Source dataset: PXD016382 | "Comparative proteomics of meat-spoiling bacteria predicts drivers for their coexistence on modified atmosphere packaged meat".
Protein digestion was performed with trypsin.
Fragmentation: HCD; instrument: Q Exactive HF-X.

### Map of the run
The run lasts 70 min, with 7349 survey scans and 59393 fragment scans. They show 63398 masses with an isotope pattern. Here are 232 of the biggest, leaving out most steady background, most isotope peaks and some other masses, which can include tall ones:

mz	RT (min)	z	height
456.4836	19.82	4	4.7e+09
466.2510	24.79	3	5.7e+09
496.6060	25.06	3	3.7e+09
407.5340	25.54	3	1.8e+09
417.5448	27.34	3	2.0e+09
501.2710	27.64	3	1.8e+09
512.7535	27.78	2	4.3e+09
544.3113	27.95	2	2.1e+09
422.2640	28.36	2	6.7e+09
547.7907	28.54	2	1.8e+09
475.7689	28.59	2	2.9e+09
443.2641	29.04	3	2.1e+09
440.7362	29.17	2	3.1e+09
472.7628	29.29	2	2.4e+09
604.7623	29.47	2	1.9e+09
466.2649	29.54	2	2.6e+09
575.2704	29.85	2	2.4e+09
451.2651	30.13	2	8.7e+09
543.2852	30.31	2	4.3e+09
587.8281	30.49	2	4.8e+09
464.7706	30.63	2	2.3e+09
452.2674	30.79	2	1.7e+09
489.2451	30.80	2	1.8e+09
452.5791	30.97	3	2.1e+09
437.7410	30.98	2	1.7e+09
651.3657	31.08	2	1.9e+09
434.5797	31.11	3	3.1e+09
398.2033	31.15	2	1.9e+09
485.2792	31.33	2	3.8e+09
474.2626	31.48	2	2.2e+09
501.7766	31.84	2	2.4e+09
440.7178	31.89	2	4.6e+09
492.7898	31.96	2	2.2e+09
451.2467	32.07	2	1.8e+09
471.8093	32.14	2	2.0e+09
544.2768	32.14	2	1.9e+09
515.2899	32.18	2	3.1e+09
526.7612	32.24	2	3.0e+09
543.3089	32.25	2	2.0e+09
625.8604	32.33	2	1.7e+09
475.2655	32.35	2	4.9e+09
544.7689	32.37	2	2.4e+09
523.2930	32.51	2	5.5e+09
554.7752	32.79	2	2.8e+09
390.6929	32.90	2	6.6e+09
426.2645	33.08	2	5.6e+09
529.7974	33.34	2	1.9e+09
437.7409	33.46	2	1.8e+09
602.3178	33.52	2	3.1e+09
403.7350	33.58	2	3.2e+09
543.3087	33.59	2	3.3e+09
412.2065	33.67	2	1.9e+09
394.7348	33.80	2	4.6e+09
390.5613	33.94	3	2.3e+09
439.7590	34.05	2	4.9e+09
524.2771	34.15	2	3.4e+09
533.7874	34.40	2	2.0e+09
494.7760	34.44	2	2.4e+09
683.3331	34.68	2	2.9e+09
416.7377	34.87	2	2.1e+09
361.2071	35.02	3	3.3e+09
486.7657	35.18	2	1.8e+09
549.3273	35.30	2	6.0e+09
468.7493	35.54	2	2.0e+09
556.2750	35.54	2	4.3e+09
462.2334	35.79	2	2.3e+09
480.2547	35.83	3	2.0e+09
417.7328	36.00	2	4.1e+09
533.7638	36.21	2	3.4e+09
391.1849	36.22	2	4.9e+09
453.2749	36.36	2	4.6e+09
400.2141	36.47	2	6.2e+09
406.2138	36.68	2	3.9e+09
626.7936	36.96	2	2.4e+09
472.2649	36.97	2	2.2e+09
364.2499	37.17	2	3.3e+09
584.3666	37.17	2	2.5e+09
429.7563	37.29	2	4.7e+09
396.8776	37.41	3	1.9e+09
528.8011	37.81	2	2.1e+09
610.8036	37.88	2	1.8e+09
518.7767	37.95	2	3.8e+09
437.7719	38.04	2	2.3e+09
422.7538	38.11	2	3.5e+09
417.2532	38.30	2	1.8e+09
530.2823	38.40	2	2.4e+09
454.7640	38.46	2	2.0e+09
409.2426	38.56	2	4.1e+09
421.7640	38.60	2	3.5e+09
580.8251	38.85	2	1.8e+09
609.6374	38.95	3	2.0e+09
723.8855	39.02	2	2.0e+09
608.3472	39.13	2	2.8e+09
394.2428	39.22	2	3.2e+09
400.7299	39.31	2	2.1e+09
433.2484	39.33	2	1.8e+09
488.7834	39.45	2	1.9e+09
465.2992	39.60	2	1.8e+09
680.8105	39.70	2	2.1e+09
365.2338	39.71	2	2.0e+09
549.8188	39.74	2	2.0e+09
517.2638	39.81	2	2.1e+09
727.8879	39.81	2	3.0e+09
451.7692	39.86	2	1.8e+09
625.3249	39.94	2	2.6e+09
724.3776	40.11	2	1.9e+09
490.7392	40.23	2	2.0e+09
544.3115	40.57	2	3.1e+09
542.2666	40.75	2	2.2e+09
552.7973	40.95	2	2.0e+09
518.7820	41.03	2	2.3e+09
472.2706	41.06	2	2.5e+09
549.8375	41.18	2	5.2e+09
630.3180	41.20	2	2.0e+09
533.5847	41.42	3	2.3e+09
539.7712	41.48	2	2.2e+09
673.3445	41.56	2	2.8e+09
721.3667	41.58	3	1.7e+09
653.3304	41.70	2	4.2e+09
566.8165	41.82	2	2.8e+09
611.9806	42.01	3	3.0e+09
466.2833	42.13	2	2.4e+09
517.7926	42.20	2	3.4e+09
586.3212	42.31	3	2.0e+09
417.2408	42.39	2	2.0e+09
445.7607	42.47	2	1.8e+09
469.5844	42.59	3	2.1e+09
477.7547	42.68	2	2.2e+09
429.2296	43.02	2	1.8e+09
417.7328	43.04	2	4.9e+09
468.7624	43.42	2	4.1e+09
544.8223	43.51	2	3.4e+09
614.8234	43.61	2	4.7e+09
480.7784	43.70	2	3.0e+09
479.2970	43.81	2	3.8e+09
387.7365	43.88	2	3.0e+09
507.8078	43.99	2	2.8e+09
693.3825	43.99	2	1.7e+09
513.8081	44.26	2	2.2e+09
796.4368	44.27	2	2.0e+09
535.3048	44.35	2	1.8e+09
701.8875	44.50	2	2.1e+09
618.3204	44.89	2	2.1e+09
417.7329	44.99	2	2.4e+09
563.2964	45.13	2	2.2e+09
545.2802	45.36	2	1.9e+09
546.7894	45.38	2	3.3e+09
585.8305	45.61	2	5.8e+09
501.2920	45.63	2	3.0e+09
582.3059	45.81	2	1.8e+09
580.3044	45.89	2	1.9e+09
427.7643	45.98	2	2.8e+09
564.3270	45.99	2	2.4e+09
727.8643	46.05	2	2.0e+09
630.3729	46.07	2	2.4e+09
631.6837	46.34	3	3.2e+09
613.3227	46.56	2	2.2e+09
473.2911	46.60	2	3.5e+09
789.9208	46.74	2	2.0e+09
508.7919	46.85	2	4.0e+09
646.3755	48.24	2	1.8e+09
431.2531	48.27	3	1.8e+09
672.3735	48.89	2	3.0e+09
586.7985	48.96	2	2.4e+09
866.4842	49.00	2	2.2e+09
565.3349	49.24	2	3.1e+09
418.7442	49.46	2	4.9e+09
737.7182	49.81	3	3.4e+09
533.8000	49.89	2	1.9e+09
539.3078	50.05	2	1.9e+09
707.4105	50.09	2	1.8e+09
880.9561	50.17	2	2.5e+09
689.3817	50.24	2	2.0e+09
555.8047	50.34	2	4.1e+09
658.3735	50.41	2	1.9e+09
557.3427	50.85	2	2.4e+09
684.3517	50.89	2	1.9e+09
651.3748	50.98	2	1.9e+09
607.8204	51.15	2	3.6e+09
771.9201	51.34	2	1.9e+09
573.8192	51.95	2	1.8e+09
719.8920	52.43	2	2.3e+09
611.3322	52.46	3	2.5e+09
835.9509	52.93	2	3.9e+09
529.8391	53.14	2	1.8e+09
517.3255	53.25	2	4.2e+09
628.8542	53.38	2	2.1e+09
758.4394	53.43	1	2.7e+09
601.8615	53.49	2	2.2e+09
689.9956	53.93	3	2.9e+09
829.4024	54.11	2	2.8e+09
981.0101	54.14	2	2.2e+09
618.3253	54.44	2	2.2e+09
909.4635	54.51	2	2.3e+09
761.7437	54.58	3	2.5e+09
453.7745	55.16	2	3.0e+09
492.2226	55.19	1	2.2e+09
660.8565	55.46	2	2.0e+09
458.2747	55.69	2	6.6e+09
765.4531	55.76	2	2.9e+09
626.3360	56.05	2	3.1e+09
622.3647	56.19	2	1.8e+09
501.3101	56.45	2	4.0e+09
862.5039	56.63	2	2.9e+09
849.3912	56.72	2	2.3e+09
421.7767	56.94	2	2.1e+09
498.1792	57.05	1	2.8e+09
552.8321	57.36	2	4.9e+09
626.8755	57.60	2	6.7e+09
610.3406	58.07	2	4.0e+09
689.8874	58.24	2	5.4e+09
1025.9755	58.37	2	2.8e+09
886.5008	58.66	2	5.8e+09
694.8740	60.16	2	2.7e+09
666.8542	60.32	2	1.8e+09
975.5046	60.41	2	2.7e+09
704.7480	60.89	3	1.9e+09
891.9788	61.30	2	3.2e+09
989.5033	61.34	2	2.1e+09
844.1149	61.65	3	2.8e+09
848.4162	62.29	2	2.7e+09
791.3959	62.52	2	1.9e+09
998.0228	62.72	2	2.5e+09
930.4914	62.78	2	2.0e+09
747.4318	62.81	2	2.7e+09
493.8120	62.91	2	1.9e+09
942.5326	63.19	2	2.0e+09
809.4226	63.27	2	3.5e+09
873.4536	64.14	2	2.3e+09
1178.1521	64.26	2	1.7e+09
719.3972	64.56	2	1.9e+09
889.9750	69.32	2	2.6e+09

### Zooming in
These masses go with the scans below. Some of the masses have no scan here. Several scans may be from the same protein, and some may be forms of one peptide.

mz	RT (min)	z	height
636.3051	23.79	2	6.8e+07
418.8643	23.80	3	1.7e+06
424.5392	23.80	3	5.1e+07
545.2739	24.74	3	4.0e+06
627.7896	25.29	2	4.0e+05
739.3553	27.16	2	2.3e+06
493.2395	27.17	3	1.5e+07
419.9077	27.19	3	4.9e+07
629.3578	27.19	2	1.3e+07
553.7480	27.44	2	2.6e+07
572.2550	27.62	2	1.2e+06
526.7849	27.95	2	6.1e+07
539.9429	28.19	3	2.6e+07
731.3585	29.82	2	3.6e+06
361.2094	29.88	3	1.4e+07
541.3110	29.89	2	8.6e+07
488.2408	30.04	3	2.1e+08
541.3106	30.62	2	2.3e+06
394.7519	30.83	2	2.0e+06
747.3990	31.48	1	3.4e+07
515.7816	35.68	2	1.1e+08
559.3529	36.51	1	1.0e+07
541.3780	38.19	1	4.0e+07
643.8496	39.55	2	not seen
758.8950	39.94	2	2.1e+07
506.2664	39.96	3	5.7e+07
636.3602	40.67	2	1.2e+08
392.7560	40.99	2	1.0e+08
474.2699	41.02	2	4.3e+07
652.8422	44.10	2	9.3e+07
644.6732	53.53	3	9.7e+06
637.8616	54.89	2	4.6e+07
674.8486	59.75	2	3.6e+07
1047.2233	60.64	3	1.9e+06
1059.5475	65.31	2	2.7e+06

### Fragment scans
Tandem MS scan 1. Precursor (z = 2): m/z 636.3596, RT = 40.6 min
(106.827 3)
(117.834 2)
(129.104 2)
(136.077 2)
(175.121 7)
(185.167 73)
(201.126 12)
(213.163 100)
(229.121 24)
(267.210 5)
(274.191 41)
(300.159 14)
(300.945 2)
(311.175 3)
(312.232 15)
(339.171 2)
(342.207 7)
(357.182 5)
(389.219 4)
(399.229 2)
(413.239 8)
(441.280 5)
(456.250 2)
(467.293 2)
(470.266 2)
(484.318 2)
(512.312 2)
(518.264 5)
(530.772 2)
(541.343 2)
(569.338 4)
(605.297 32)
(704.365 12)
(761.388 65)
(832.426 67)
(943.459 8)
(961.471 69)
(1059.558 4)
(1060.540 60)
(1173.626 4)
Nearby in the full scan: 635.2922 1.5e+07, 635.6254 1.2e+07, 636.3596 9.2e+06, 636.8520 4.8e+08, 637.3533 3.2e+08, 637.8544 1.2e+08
Ions assigned: none
Leading candidate: unidentified

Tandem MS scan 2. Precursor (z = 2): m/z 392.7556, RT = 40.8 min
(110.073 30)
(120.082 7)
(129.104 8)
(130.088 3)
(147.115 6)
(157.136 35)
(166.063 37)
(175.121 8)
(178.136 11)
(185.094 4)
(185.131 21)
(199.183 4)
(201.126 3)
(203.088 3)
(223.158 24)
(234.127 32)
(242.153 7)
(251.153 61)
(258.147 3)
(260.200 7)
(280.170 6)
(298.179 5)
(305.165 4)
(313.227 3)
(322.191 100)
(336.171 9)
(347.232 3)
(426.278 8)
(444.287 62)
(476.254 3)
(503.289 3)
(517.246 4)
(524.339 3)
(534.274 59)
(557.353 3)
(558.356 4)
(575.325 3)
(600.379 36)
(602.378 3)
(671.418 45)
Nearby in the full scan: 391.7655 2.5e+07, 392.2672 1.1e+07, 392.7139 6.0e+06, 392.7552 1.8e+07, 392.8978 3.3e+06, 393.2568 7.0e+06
Ions assigned:
147.12	y1
260.20	y2
347.23	y3
444.29	y4
600.38	y6
671.42	y7
185.13	b2
242.15	b3
129.10	y1-H2O
130.09	y1-NH3
426.28	y4-H2O
157.14	a2
280.17	int(PSL-H2O)
298.18	int(PSL)
Leading candidate: IAGVPSLK
Confidence: 99%

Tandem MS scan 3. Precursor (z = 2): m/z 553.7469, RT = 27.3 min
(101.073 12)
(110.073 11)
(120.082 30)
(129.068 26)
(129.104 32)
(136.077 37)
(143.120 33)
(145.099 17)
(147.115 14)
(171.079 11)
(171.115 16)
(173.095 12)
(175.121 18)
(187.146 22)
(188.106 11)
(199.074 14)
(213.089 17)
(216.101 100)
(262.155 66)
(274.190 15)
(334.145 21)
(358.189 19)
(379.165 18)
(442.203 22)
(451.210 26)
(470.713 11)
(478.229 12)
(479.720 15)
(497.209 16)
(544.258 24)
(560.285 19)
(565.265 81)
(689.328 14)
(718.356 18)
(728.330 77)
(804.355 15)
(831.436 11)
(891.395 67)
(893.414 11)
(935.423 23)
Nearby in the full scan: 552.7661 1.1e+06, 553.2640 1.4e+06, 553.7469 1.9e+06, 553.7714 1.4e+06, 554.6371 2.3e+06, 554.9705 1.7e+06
Ions assigned:
175.12	y1
262.16	y2
478.23	y4
565.27	y5
728.33	y6
891.40	y7
216.10	b2
379.17	b3
199.07	b2-NH3
188.11	a2
136.08	imm(Y)
Leading candidate: TNYYSTDSR
Confidence: 99%

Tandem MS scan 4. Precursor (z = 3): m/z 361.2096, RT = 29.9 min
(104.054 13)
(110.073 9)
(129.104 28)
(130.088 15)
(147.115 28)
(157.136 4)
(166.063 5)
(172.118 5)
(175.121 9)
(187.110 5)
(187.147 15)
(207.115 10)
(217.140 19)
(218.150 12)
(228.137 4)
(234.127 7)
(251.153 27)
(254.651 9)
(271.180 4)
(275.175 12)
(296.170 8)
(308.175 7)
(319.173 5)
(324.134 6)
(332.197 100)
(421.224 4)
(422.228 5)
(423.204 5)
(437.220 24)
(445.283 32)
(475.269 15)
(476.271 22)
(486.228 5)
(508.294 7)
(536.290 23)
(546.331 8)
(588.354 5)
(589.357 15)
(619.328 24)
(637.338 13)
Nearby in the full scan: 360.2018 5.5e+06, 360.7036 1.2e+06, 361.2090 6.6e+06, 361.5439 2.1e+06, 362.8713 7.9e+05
Ions assigned:
147.12	y1
218.15	y2
275.18	y3
332.20	y4
445.28	y5
546.33	y6
251.15	b2
308.18	b3
437.22	b4
536.29	b5
637.34	b6
319.17	b6(2+)
129.10	y1-H2O
130.09	y1-NH3
619.33	b6-H2O
508.29	a5
228.14	int(IGG)
324.13	int(HGE)
423.20	int(HGEV)
110.07	imm(H)
Leading candidate: LHGEVTIGGAK
Confidence: 99%

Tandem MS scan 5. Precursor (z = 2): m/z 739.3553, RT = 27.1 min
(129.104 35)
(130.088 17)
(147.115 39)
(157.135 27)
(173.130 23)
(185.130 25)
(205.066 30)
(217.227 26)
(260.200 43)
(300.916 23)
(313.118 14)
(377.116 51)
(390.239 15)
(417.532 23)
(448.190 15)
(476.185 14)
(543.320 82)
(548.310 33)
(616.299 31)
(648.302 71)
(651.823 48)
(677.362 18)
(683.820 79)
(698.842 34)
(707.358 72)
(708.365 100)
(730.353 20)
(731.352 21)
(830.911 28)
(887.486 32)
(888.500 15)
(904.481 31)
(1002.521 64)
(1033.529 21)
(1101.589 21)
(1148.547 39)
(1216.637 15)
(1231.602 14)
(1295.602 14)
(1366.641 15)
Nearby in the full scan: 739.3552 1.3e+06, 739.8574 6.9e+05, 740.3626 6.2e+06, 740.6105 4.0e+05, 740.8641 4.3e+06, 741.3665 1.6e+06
Ions assigned:
147.12	y1
260.20	y2
543.32	y5
887.49	y8
1002.52	y9
1101.59	y10
205.07	b2
377.12	b4
476.19	b5
129.10	y1-H2O
130.09	y1-NH3
313.12	b4-CH4SO
448.19	a5
707.36	precursor-CH4SO(2+)
730.35	precursor-H2O(2+)
Leading candidate: M[+15.9949]GGDVDSEKPGEIK
Confidence: 99%

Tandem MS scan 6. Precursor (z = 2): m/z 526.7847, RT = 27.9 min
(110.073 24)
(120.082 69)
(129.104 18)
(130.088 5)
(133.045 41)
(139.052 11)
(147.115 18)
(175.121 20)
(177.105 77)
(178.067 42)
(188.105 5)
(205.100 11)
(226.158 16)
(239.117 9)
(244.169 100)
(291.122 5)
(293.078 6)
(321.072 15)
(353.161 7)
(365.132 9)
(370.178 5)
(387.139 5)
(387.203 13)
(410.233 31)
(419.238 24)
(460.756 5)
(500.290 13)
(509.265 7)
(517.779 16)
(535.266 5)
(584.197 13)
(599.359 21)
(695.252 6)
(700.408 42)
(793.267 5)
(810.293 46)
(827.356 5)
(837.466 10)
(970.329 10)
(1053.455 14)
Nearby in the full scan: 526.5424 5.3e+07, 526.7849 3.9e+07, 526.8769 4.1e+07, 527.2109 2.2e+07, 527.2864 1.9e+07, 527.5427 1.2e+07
Ions assigned:
175.12	y1
387.20	y3
500.29	y4
599.36	y5
700.41	y6
837.47	y7
419.24	y7(2+)
353.16	b3
370.18	y3-NH3
410.23	y7-H2O(2+)
460.76	y8-H2O(2+)
535.27	b5-H2O
188.11	a2
517.78	precursor-H2O(2+)
110.07	imm(H)
Leading candidate: NTHTVIPDR
Confidence: 99%

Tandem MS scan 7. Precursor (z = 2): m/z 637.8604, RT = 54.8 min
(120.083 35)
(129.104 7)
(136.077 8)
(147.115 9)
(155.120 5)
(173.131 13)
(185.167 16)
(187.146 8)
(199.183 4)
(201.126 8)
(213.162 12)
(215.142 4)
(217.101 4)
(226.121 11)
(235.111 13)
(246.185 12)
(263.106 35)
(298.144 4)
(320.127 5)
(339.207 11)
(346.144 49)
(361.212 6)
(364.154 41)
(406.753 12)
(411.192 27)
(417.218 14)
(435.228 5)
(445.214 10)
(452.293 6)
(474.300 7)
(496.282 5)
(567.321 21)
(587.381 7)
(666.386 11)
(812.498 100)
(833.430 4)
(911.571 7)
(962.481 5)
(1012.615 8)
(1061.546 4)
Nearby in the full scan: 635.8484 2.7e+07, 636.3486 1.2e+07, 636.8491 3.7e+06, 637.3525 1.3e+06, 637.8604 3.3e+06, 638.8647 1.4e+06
Ions assigned:
147.12	y1
246.19	y2
361.21	y3
474.30	y4
587.38	y5
812.50	y7
406.75	y7(2+)
911.57	y8
1012.62	y9
263.11	b2
364.15	b3
129.10	y1-H2O
346.14	b3-H2O
445.21	b4-H2O
235.11	a2
173.13	int(TV-CO)
201.13	int(TV)
226.12	int(PQ)
339.21	int(PQI)
452.29	int(PQIL)
567.32	int(PQILD)
666.39	int(PQILDV)
120.08	imm(F)
Leading candidate: FDTVPQILDVK
Confidence: 99%

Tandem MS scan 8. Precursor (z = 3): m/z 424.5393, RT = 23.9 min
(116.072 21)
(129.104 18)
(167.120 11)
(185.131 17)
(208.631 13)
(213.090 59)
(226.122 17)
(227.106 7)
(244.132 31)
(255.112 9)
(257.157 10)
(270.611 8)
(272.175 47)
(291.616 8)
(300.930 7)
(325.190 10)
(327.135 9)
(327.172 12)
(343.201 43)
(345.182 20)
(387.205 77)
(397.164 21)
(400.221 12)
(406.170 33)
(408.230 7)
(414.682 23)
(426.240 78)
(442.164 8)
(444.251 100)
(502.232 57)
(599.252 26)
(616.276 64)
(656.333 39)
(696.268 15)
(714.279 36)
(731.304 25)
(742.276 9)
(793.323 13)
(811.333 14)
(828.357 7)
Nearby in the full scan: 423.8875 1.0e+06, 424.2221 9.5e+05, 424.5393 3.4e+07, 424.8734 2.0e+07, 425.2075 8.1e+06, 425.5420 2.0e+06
Ions assigned:
116.07	y1
272.18	y2
387.21	y3
502.23	y4
616.28	y5
731.30	y6
828.36	y7
414.68	y7(2+)
244.13	b2
343.20	b3
444.25	b4
656.33	b6
599.25	y5-NH3
714.28	y6-NH3
811.33	y7-NH3
406.17	y7-NH3(2+)
226.12	b2-H2O
227.11	b2-NH3
325.19	b3-H2O
426.24	b4-H2O
213.09	int(PD)
327.14	int(PDN)
442.16	int(PDND)
Leading candidate: KDVTPDNDDRP
Confidence: 99%

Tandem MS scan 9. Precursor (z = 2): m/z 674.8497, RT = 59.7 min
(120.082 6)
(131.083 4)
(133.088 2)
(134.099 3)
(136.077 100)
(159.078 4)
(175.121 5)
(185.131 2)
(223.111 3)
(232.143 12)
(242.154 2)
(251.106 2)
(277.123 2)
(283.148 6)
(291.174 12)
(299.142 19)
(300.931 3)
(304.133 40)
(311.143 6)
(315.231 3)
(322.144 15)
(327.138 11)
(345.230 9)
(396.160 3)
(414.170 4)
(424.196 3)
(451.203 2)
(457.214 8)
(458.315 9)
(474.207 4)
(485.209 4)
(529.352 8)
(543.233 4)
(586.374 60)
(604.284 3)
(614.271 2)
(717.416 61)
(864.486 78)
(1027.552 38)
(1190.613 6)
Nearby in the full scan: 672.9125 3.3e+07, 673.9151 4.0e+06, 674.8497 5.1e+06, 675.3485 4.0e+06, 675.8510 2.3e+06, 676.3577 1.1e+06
Ions assigned:
175.12	y1
232.14	y2
345.23	y3
458.32	y4
529.35	y5
586.37	y6
717.42	y7
864.49	y8
1027.55	y9
1190.61	y10
159.08	b2
322.14	b3
485.21	b4
304.13	b3-H2O
614.27	b5-H2O
131.08	a2
457.21	a4
185.13	int(AL)
223.11	int(SY-CO)
242.15	int(GAL)
251.11	int(SY)
283.15	int(YF-CO)
299.14	int(YY-CO)
311.14	int(YF)
327.14	int(YY)
396.16	int(SYY-H2O)
414.17	int(SYY)
474.21	int(YYF)
120.08	imm(F)
136.08	imm(Y)
Leading candidate: ASYYFMGALLGR
Confidence: 99%

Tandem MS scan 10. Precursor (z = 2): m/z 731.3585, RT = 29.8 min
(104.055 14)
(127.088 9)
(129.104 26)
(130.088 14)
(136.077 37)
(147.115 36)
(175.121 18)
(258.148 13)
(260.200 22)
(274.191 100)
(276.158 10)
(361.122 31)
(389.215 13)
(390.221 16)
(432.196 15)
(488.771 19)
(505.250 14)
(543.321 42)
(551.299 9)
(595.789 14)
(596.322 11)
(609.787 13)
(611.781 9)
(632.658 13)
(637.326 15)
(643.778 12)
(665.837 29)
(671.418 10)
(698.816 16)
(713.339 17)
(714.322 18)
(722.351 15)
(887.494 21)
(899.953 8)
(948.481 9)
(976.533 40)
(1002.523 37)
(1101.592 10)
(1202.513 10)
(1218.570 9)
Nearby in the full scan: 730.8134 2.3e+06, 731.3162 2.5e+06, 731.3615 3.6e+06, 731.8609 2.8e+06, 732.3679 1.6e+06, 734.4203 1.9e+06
Against scan 5, this peptide measures about 15.99 Da lighter. Recurring here: scan 5's y1, y2, y5, y8, y9 and y10. Moved by the same mass: that scan's b4 to 361.12.
Ions assigned:
147.12	y1
260.20	y2
543.32	y5
671.42	y6
887.49	y8
1002.52	y9
1101.59	y10
551.30	y10(2+)
637.33	y12(2+)
665.84	y13(2+)
361.12	b4
1202.51	b12
129.10	y1-H2O
130.09	y1-NH3
722.35	precursor-H2O(2+)
104.06	imm(M)
Leading candidate: MGGDVDSEKPGEIK
Confidence: 99%

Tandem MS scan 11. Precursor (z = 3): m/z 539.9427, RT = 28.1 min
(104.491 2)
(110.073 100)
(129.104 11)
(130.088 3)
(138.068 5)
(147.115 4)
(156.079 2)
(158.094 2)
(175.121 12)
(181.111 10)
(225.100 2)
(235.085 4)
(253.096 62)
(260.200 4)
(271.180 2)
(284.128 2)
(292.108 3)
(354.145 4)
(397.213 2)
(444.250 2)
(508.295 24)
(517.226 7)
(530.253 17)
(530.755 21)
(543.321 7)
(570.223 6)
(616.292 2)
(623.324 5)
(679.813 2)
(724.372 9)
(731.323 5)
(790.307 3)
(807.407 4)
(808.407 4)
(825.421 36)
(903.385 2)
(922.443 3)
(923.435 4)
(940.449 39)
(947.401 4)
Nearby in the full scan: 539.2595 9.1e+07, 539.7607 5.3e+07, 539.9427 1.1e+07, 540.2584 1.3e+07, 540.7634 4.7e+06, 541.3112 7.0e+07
Compared with scan 10, this peptide measures about 156.10 Da heavier. The peaks in common include that scan's y1, y2 and y5. Moved by the same mass: that scan's b4 to 517.23 (b5 here).
Ions assigned:
147.12	y1
260.20	y2
543.32	y5
444.25	y8(2+)
517.23	b5
616.29	b6
731.32	b7
947.40	b9
679.81	b13(2+)
129.10	y1-H2O
130.09	y1-NH3
Leading candidate: RMGGDVDSEKPGEIK
Confidence: 90%

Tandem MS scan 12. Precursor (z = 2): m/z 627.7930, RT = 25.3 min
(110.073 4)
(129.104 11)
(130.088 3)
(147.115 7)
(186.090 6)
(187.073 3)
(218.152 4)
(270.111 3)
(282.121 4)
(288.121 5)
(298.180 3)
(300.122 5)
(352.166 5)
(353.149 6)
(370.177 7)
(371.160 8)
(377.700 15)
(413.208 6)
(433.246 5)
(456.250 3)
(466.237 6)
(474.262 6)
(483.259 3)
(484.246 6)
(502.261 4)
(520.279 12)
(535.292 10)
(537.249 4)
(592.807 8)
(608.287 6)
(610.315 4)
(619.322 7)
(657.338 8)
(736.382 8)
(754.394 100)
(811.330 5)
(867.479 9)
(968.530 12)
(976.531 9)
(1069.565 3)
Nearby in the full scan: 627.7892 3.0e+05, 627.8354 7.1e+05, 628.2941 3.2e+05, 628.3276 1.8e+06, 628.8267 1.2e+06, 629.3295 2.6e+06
Ions assigned: none
Leading candidate: no reliable match

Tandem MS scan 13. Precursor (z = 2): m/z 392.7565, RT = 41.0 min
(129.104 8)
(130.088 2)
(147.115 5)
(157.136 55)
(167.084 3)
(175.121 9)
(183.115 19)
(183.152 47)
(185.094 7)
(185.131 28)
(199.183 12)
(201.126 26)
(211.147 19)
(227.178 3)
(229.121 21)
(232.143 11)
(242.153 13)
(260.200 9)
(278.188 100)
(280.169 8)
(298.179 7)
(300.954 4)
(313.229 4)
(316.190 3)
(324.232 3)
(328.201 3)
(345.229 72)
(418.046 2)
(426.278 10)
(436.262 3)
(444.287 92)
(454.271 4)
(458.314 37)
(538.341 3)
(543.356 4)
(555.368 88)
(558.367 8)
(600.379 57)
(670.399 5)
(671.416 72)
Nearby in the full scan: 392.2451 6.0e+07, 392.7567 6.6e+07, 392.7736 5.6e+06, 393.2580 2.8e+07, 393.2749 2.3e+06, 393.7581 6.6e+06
The same precursor as scan 2 and at about the same time. Recurring here: that scan's b2, b3, y1, y2, y4, y6 and y7.
Ions assigned:
147.12	y1
260.20	y2
444.29	y4
543.36	y5
600.38	y6
671.42	y7
185.13	b2
242.15	b3
129.10	y1-H2O
130.09	y1-NH3
426.28	y4-H2O
157.14	a2
280.17	int(PSL-H2O)
298.18	int(PSL)
Leading candidate: IAGVPSLK
Confidence: 99%

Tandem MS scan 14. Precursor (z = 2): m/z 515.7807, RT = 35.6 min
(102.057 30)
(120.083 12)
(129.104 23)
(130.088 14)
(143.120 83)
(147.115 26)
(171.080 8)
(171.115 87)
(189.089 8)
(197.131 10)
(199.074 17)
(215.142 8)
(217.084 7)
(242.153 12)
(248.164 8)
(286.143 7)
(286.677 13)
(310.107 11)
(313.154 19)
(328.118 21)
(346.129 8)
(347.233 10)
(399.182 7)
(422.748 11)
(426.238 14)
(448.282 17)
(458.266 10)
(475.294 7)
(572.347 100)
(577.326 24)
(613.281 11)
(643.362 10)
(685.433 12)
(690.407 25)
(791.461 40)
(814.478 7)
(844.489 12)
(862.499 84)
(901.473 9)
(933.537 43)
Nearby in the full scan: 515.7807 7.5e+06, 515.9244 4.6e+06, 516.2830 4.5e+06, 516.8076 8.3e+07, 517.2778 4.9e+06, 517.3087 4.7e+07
Ions assigned:
147.12	y1
475.29	y5
572.35	y6
286.68	y6(2+)
685.43	y7
814.48	y8
217.08	b2
346.13	b3
129.10	y1-H2O
130.09	y1-NH3
458.27	y5-NH3
199.07	b2-H2O
328.12	b3-H2O
102.06	a1
189.09	a2
242.15	int(GAI)
313.15	int(PSGA)
426.24	int(PSGAI)
Leading candidate: ESELPSGAIK
Confidence: 99%

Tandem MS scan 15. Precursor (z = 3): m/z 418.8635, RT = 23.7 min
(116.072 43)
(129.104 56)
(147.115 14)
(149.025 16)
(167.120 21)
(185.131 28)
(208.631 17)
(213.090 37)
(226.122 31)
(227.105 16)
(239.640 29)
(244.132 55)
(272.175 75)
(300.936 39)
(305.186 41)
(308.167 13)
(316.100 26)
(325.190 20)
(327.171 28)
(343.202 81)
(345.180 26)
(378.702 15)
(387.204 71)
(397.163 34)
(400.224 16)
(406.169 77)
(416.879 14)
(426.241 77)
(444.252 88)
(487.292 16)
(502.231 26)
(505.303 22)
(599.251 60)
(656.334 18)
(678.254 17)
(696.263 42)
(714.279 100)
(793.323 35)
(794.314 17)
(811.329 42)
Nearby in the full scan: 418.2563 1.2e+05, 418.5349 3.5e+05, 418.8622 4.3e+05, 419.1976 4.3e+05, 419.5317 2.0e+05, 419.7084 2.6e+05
Compared with scan 8, this peptide measures about 17.03 Da lighter. The peaks in common include scan 8's b2, b3, b4, b6, y1, y2, y3 and y4. Moved by the same mass, divided by the ion's charge: that scan's y5 to 599.25, y6 to 714.28, y7 to 811.33, y7(2+) to 406.17.
Ions assigned:
116.07	y1
272.18	y2
387.20	y3
502.23	y4
599.25	y5
714.28	y6
811.33	y7
406.17	y7(2+)
244.13	b2
343.20	b3
444.25	b4
656.33	b6
696.26	y6-H2O
793.32	y7-H2O
397.16	y7-H2O(2+)
226.12	b2-H2O
227.11	b2-NH3
325.19	b3-H2O
426.24	b4-H2O
213.09	int(PD)
Leading candidate: KDVTPDN[-17.0265]DDRP
Confidence: 90%

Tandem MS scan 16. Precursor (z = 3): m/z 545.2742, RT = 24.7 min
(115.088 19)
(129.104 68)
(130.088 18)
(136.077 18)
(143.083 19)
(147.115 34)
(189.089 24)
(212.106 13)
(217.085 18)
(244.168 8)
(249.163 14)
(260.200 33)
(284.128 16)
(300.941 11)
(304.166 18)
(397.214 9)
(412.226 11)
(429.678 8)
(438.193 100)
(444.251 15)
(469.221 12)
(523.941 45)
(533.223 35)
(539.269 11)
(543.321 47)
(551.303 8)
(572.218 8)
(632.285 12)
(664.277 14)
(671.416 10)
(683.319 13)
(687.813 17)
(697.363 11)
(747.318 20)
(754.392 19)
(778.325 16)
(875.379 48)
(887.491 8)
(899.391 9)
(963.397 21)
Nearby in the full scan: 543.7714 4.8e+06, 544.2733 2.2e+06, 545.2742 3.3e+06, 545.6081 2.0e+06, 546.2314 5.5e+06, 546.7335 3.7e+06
Compared with scan 11, this peptide measures about 15.99 Da heavier. Shared peaks include that scan's y1, y2, y5 and y8(2+). Moved by the same mass, divided by the ion's charge: that scan's b5 to 533.22, b6 to 632.29, b7 to 747.32, b9 to 963.40, b13(2+) to 687.81.
Ions assigned:
147.12	y1
260.20	y2
543.32	y5
671.42	y6
887.49	y8
444.25	y8(2+)
551.30	y10(2+)
533.22	b5
632.29	b6
747.32	b7
963.40	b9
687.81	b13(2+)
129.10	y1-H2O
130.09	y1-NH3
469.22	b5-CH4SO
683.32	b7-CH4SO
899.39	b9-CH4SO
523.94	precursor-CH4SO(3+)
539.27	precursor-H2O(3+)
284.13	int(PGE)
397.21	int(PGEI)
412.23	int(EKPG)
Leading candidate: RM[+15.9949]GGDVDSEKPGEIK
Confidence: 99%

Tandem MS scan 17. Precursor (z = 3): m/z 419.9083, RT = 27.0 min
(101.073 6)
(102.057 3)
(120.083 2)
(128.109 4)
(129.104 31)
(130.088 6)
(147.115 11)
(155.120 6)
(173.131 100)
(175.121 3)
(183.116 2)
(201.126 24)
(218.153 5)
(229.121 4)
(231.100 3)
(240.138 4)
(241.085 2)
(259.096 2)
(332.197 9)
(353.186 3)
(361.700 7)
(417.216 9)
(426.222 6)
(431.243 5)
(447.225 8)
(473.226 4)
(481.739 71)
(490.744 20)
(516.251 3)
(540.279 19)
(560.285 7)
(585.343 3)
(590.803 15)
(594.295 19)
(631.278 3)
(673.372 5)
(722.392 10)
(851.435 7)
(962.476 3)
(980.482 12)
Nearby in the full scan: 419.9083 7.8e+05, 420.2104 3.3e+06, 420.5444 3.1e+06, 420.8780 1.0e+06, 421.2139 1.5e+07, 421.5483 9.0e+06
Ions assigned:
175.12	y1
431.24	y4
560.29	y5
673.37	y6
585.34	b6
183.12	b2-NH3
240.14	b3-NH3
120.08	b3-H2O(2+)
101.07	imm(Q)
102.06	imm(E)
Leading candidate: AKGQTVIENAAR
Confidence: 90%

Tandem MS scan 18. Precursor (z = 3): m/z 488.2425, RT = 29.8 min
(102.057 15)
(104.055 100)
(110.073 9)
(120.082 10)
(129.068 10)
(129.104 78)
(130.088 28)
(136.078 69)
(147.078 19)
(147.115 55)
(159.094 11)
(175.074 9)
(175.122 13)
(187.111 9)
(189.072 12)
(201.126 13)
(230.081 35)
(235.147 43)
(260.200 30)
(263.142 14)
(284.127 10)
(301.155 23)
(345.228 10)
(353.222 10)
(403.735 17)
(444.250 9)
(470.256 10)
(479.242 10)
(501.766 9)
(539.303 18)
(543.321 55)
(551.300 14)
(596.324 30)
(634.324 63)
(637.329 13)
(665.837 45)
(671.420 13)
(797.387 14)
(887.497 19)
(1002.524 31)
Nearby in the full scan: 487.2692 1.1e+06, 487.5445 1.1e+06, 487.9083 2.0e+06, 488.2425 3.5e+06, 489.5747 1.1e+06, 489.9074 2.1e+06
Ions assigned:
147.12	y1
260.20	y2
543.32	y5
671.42	y6
887.50	y8
444.25	y8(2+)
1002.52	y9
501.77	y9(2+)
551.30	y10(2+)
637.33	y12(2+)
665.84	y13(2+)
189.07	b2
129.10	y1-H2O
130.09	y1-NH3
230.08	int(GGD)
284.13	int(PGE)
102.06	imm(E)
104.06	imm(M)
Leading candidate: MGGDVDSEKPGEIK selected as M+1
Confidence: 99%

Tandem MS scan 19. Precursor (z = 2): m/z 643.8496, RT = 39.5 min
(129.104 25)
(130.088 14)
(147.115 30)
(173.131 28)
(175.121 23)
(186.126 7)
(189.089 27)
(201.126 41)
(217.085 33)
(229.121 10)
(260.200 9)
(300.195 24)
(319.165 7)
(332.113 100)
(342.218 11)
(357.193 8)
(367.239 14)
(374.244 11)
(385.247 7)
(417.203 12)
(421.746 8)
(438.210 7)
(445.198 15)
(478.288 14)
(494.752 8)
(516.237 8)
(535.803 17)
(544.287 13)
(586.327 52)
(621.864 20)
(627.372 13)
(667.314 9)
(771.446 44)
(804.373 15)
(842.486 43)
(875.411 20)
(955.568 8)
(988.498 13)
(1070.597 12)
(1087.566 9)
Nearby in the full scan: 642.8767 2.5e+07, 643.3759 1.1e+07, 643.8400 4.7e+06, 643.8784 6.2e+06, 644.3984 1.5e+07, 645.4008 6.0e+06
Ions assigned:
147.12	y1
260.20	y2
374.24	y3
130.09	y1-NH3
Leading candidate: KLM[+15.9949]DQPPSNLK
Confidence: 80%
Also possible: PNDGKKEGSNIK - 10%
The fragments do not clearly separate these candidates.

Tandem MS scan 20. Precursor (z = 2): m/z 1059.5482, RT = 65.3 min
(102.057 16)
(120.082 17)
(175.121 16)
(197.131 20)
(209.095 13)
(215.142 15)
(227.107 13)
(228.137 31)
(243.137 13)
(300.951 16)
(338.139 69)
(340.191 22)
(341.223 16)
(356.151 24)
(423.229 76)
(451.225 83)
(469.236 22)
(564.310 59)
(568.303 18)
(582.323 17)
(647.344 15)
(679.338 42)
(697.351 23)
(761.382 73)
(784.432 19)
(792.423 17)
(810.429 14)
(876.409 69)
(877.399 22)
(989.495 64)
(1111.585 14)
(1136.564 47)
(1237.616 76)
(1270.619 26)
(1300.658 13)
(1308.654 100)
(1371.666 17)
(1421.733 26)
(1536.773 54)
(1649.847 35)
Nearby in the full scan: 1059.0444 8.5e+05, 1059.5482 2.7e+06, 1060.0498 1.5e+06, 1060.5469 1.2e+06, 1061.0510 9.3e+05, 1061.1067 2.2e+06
Ions assigned:
175.12	y1
647.34	y6
761.38	y7
876.41	y8
989.50	y9
1136.56	y10
1237.62	y11
1308.65	y12
1421.73	y13
1536.77	y14
1649.85	y15
227.11	b2
356.15	b3
469.24	b4
582.32	b5
697.35	b6
810.43	b7
209.10	b2-H2O
338.14	b3-H2O
451.23	b4-H2O
564.31	b5-H2O
679.34	b6-H2O
792.42	b7-H2O
1111.59	b10-H2O
102.06	a1
215.14	int(EI-CO)
243.14	int(EI)
340.19	int(PEI)
568.30	int(PEIID)
120.08	imm(F)
Leading candidate: EPEIIDIATFLN[+0.9840]NMGANVR
Confidence: 95%

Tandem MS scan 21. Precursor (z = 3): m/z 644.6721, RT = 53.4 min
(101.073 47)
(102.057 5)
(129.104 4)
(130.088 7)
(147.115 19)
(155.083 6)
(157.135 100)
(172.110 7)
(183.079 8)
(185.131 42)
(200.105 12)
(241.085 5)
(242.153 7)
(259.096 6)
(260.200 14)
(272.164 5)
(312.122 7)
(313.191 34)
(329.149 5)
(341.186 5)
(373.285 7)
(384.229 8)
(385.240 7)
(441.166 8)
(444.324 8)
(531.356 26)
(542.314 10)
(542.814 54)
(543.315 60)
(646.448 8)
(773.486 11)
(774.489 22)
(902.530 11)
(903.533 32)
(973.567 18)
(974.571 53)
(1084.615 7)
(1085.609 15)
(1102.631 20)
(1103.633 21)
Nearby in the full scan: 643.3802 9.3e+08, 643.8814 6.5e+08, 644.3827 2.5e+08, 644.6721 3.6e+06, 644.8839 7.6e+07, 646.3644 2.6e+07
Ions assigned: none
Leading candidate: unidentified

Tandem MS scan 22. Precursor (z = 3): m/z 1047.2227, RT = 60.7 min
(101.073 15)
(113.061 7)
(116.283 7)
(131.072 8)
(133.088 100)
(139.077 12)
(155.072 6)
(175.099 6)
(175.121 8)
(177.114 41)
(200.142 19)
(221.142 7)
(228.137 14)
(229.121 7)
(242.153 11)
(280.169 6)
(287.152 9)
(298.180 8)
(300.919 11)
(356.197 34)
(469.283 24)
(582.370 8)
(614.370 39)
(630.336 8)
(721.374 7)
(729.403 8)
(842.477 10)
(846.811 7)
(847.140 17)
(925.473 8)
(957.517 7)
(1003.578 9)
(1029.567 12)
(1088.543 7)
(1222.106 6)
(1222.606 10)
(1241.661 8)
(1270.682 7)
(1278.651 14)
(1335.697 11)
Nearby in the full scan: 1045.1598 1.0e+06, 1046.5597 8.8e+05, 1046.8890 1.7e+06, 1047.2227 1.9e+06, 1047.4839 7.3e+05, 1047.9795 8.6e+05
Ions assigned:
175.12	y1
614.37	y5
729.40	y6
842.48	y7
957.52	y8
1241.66	y11
1222.11	y22(2+)
1278.65	y23(2+)
228.14	b2
356.20	b3
469.28	b4
582.37	b5
200.14	a2
101.07	imm(Q)
1222.61	y22(2+) M+1
Leading candidate: NLQLILNAM[+15.9949]NVHSVFAN[+0.9840]GNLDIDPTQIR selected as M+2
Confidence: 60%
Also possible: NLQLILN[+0.9840]AM[+15.9949]NVHSVFANGNLDIDPTQIR selected as M+2 - 15%; NLQLILNAM[+15.9949]N[+0.9840]VHSVFANGNLDIDPTQIR selected as M+2 - 15%

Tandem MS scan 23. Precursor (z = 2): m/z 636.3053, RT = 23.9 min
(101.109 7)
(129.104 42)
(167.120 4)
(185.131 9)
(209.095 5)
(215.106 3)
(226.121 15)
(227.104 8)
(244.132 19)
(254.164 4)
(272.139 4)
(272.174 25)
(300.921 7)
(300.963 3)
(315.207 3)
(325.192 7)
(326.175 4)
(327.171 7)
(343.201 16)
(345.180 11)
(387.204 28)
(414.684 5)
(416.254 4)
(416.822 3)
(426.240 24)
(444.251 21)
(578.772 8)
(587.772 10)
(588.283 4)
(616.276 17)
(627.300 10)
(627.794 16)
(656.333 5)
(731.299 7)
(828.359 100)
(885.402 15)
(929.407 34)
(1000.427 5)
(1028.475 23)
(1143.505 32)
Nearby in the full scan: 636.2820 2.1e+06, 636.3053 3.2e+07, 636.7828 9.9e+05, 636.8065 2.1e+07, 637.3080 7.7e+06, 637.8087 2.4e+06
Same neutral mass as scan 8, in a different charge state and at about the same time. Recurring here: that scan's b4, b6, y2, y3, y5, y6, y7 and y7(2+).
Ions assigned:
272.17	y2
387.20	y3
616.28	y5
731.30	y6
828.36	y7
414.68	y7(2+)
929.41	y8
1028.48	y9
1143.51	y10
244.13	b2
343.20	b3
444.25	b4
656.33	b6
885.40	b8
1000.43	b9
578.77	b10(2+)
254.16	y2-H2O
226.12	b2-H2O
227.10	b2-NH3
325.19	b3-H2O
326.18	b3-NH3
426.24	b4-H2O
101.11	a1
315.21	a3
416.25	a4
627.30	precursor-H2O(2+)
627.79	precursor-NH3(2+)
215.11	int(DV)
272.14	int(DR)
Leading candidate: KDVTPDNDDRP
Confidence: 99%

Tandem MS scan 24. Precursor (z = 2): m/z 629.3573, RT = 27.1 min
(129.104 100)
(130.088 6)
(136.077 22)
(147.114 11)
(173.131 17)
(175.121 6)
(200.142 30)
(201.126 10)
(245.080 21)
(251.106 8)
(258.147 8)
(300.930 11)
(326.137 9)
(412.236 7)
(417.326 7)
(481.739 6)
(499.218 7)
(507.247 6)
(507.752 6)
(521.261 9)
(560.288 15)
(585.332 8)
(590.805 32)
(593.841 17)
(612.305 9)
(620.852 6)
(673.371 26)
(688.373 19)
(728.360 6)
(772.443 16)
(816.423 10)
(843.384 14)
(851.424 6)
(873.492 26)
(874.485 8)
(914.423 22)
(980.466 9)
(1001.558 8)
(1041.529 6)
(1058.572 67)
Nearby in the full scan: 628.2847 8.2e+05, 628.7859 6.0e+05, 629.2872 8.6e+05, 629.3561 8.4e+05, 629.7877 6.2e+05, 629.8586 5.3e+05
Same neutral mass as scan 17, at another charge and at about the same time. The peaks in common include scan 17's y1, y5 and y6.
Ions assigned:
175.12	y1
560.29	y5
673.37	y6
772.44	y7
873.49	y8
1001.56	y9
1058.57	y10
593.84	y11(2+)
200.14	b2
1041.53	y10-NH3
620.85	precursor-NH3(2+)
Leading candidate: AKGQTVIENAAR
Confidence: 99%

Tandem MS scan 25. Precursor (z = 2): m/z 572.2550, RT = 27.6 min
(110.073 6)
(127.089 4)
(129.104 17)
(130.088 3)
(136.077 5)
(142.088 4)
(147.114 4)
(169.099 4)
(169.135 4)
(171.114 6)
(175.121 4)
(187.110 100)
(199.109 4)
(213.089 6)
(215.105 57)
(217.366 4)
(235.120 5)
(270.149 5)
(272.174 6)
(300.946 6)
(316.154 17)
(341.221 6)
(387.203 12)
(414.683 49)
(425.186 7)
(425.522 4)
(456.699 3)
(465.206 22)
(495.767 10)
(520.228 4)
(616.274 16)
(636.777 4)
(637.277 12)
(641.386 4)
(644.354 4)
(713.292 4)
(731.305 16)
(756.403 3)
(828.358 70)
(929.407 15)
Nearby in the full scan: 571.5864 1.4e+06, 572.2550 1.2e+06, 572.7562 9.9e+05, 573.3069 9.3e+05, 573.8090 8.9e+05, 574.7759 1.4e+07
Relative to scan 23, the neutral mass is about 128.10 Da lighter. Shared peaks include scan 23's y2, y3, y5, y6, y7, y7(2+) and y8. Shifted by that mass: that scan's b3 to 215.11 (b2 here), b4 to 316.15 (b3 here).
Ions assigned:
272.17	y2
387.20	y3
616.27	y5
731.31	y6
828.36	y7
414.68	y7(2+)
929.41	y8
465.21	y8(2+)
215.11	b2
316.15	b3
713.29	y6-H2O
187.11	a2
171.11	int(TP-CO)
199.11	int(TP)
213.09	int(PD)
Leading candidate: DVTPDNDDRP
Confidence: 99%

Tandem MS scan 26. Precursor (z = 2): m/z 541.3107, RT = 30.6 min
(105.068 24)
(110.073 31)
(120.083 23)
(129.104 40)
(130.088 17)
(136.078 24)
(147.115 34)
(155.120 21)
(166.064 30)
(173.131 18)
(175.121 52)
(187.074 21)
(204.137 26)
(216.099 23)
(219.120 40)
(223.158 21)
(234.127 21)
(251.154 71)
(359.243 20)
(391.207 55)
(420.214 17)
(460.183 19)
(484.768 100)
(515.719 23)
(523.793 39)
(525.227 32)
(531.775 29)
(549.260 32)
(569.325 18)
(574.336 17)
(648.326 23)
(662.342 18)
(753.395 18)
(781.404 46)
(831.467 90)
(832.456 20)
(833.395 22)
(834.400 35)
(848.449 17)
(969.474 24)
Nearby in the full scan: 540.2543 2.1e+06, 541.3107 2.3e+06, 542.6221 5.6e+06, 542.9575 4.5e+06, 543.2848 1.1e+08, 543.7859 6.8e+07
Ions assigned:
147.12	y1
831.47	y9
484.77	y10(2+)
251.15	b2
129.10	y1-H2O
130.09	y1-NH3
223.16	a2
110.07	imm(H)
Leading candidate: LHGEVTIGGAK
Confidence: 90%

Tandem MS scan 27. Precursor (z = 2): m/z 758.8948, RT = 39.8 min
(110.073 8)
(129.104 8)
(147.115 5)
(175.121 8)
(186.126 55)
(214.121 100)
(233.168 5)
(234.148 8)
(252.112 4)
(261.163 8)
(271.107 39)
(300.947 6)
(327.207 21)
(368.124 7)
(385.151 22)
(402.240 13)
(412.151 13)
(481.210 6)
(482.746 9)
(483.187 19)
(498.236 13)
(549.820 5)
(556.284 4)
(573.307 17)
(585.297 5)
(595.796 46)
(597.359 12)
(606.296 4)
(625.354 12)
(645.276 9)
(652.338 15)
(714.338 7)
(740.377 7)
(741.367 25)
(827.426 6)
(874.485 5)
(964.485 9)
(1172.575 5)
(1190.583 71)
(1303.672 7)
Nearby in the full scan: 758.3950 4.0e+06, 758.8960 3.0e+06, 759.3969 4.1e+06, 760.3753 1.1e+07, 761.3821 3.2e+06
Ions assigned:
147.12	y1
234.15	y2
585.30	y5
714.34	y6
827.43	y7
964.49	y8
482.75	y8(2+)
1190.58	y10
595.80	y10(2+)
1303.67	y11
652.34	y11(2+)
214.12	b2
327.21	b3
129.10	y1-H2O
1172.58	y10-H2O
186.13	a2
606.30	int(PEHLE)
110.07	imm(H)
Leading candidate: NVIPEHLESYTSK
Confidence: 99%

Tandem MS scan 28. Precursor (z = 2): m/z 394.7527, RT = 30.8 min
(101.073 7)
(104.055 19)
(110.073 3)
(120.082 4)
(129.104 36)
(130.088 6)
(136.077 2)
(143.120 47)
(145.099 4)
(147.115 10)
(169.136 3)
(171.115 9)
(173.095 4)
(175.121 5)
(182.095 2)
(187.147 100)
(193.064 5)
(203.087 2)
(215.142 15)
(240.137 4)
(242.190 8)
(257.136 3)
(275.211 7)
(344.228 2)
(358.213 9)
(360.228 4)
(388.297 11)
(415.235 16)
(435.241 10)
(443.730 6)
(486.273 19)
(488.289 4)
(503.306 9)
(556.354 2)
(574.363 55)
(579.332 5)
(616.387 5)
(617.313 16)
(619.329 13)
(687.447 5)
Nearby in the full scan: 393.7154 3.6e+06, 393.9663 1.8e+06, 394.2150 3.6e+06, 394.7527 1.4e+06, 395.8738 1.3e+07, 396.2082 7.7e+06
Ions assigned:
147.12	y1
388.30	y3
574.36	y5
687.45	y6
344.23	y6(2+)
215.14	b2
129.10	y1-H2O
130.09	y1-NH3
242.19	y2-H2O
556.35	y5-H2O
187.15	a2
Leading candidate: TLGEKIK
Confidence: 55%
Also possible: something else - 45%
Probable co-eluting peptide: GLMAGPGGK [z=2] - b2 171.12, y4 358.21, y5 415.24, y6 486.27, y7 617.31

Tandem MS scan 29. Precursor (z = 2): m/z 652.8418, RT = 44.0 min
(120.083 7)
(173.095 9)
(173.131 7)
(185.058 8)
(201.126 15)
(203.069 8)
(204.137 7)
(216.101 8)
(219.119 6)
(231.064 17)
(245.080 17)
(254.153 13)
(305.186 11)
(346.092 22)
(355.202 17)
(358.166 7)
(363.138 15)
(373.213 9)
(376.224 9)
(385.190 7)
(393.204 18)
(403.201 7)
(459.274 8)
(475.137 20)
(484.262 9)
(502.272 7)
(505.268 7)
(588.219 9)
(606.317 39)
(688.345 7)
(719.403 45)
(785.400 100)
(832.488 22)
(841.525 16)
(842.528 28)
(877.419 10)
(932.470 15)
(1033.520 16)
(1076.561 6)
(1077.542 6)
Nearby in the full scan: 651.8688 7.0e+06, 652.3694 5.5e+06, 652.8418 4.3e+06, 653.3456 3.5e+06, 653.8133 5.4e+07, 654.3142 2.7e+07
Ions assigned:
459.27	y4
688.35	y7
785.40	y8
393.20	y8(2+)
932.47	y9
1033.52	y10
173.10	b2
373.21	b4
254.15	b3-H2O
355.20	b4-H2O
502.27	b5-H2O
403.20	int(TFPG)
120.08	imm(F)
Leading candidate: ATVTFPGGDNLGR
Confidence: 99%
Probable co-eluting peptide: DDDELITEATGK [z=2] - y2 204.14, b2 231.06, y3 305.19, b3 346.09, y4 376.22, b4 475.14, y5 505.27, b5 588.22, y6 606.32, y7 719.40, y8 832.49, y10 1076.56

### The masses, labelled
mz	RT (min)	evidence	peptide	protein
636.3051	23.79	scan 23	KDVTPDNDDRP	PspC domain-containing protein (A0A9Q3SWK6)
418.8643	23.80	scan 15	KDVTPDN[-17.0265]DDRP	PspC domain-containing protein (A0A9Q3SWK6)
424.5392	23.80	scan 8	KDVTPDNDDRP	PspC domain-containing protein (A0A9Q3SWK6)
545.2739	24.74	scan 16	RM[+15.9949]GGDVDSEKPGEIK	murA
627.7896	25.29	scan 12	unassigned	-
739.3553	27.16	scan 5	M[+15.9949]GGDVDSEKPGEIK	murA
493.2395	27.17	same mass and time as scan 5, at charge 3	M[+15.9949]GGDVDSEKPGEIK	murA
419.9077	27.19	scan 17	AKGQTVIENAAR	murA
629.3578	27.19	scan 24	AKGQTVIENAAR	murA
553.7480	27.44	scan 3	TNYYSTDSR	PspC domain-containing protein (A0A9Q3SWK6)
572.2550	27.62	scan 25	DVTPDNDDRP	PspC domain-containing protein (A0A9Q3SWK6)
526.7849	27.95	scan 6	NTHTVIPDR	murA
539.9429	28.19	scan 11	RMGGDVDSEKPGEIK	murA
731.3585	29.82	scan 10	MGGDVDSEKPGEIK	murA
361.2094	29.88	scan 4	LHGEVTIGGAK	murA
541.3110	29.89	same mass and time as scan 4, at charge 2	LHGEVTIGGAK	murA
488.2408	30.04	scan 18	MGGDVDSEKPGEIK selected as M+1	murA
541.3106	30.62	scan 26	LHGEVTIGGAK	murA
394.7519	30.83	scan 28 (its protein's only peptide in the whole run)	TLGEKIK (uncertain)	Helix-turn-helix domain-containing protein (A0AAW9JYX8), if the peptide is right (rests on one peptide)
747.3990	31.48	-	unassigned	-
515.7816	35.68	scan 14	ESELPSGAIK	murA
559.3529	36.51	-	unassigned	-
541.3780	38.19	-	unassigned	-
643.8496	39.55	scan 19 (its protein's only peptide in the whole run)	KLM[+15.9949]DQPPSNLK (uncertain)	Glycosyltransferase (A0A7Z8CYM3), if the peptide is right (rests on one peptide)
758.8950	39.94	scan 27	NVIPEHLESYTSK	murA
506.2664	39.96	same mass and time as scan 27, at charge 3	NVIPEHLESYTSK	murA
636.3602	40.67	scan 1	unassigned	-
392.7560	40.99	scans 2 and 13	IAGVPSLK	murA
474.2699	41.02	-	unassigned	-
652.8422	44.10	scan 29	ATVTFPGGDNLGR	murA
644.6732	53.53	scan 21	unassigned	-
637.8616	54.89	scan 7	FDTVPQILDVK	murA
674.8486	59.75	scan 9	ASYYFMGALLGR	murA
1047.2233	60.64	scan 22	NLQLILNAM[+15.9949]NVHSVFAN[+0.9840]GNLDIDPTQIR selected as M+2 (uncertain)	murA
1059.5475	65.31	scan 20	EPEIIDIATFLN[+0.9840]NMGANVR	murA

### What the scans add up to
- Scans 2, 4, 5, 6, 7, 9, 10, 11, 13, 14, 16, 17, 18, 20, 22, 24, 26, 27 and 29: 13 peptides of UDP-N-acetylglucosamine 1-carboxyvinyltransferase (murA, A0A9Q3SYM9). These scans cover residues 12-22, 41-89, 93-104, 108-120, 178-208, 217-224, 227-235, 256-268 and 342-356 of its 428 residues.
- Scans 3, 8, 15, 23 and 25: 3 peptides of PspC domain-containing protein (C122C_0671, A0A9Q3SWK6). These scans cover residues 68-87 of its 87 residues.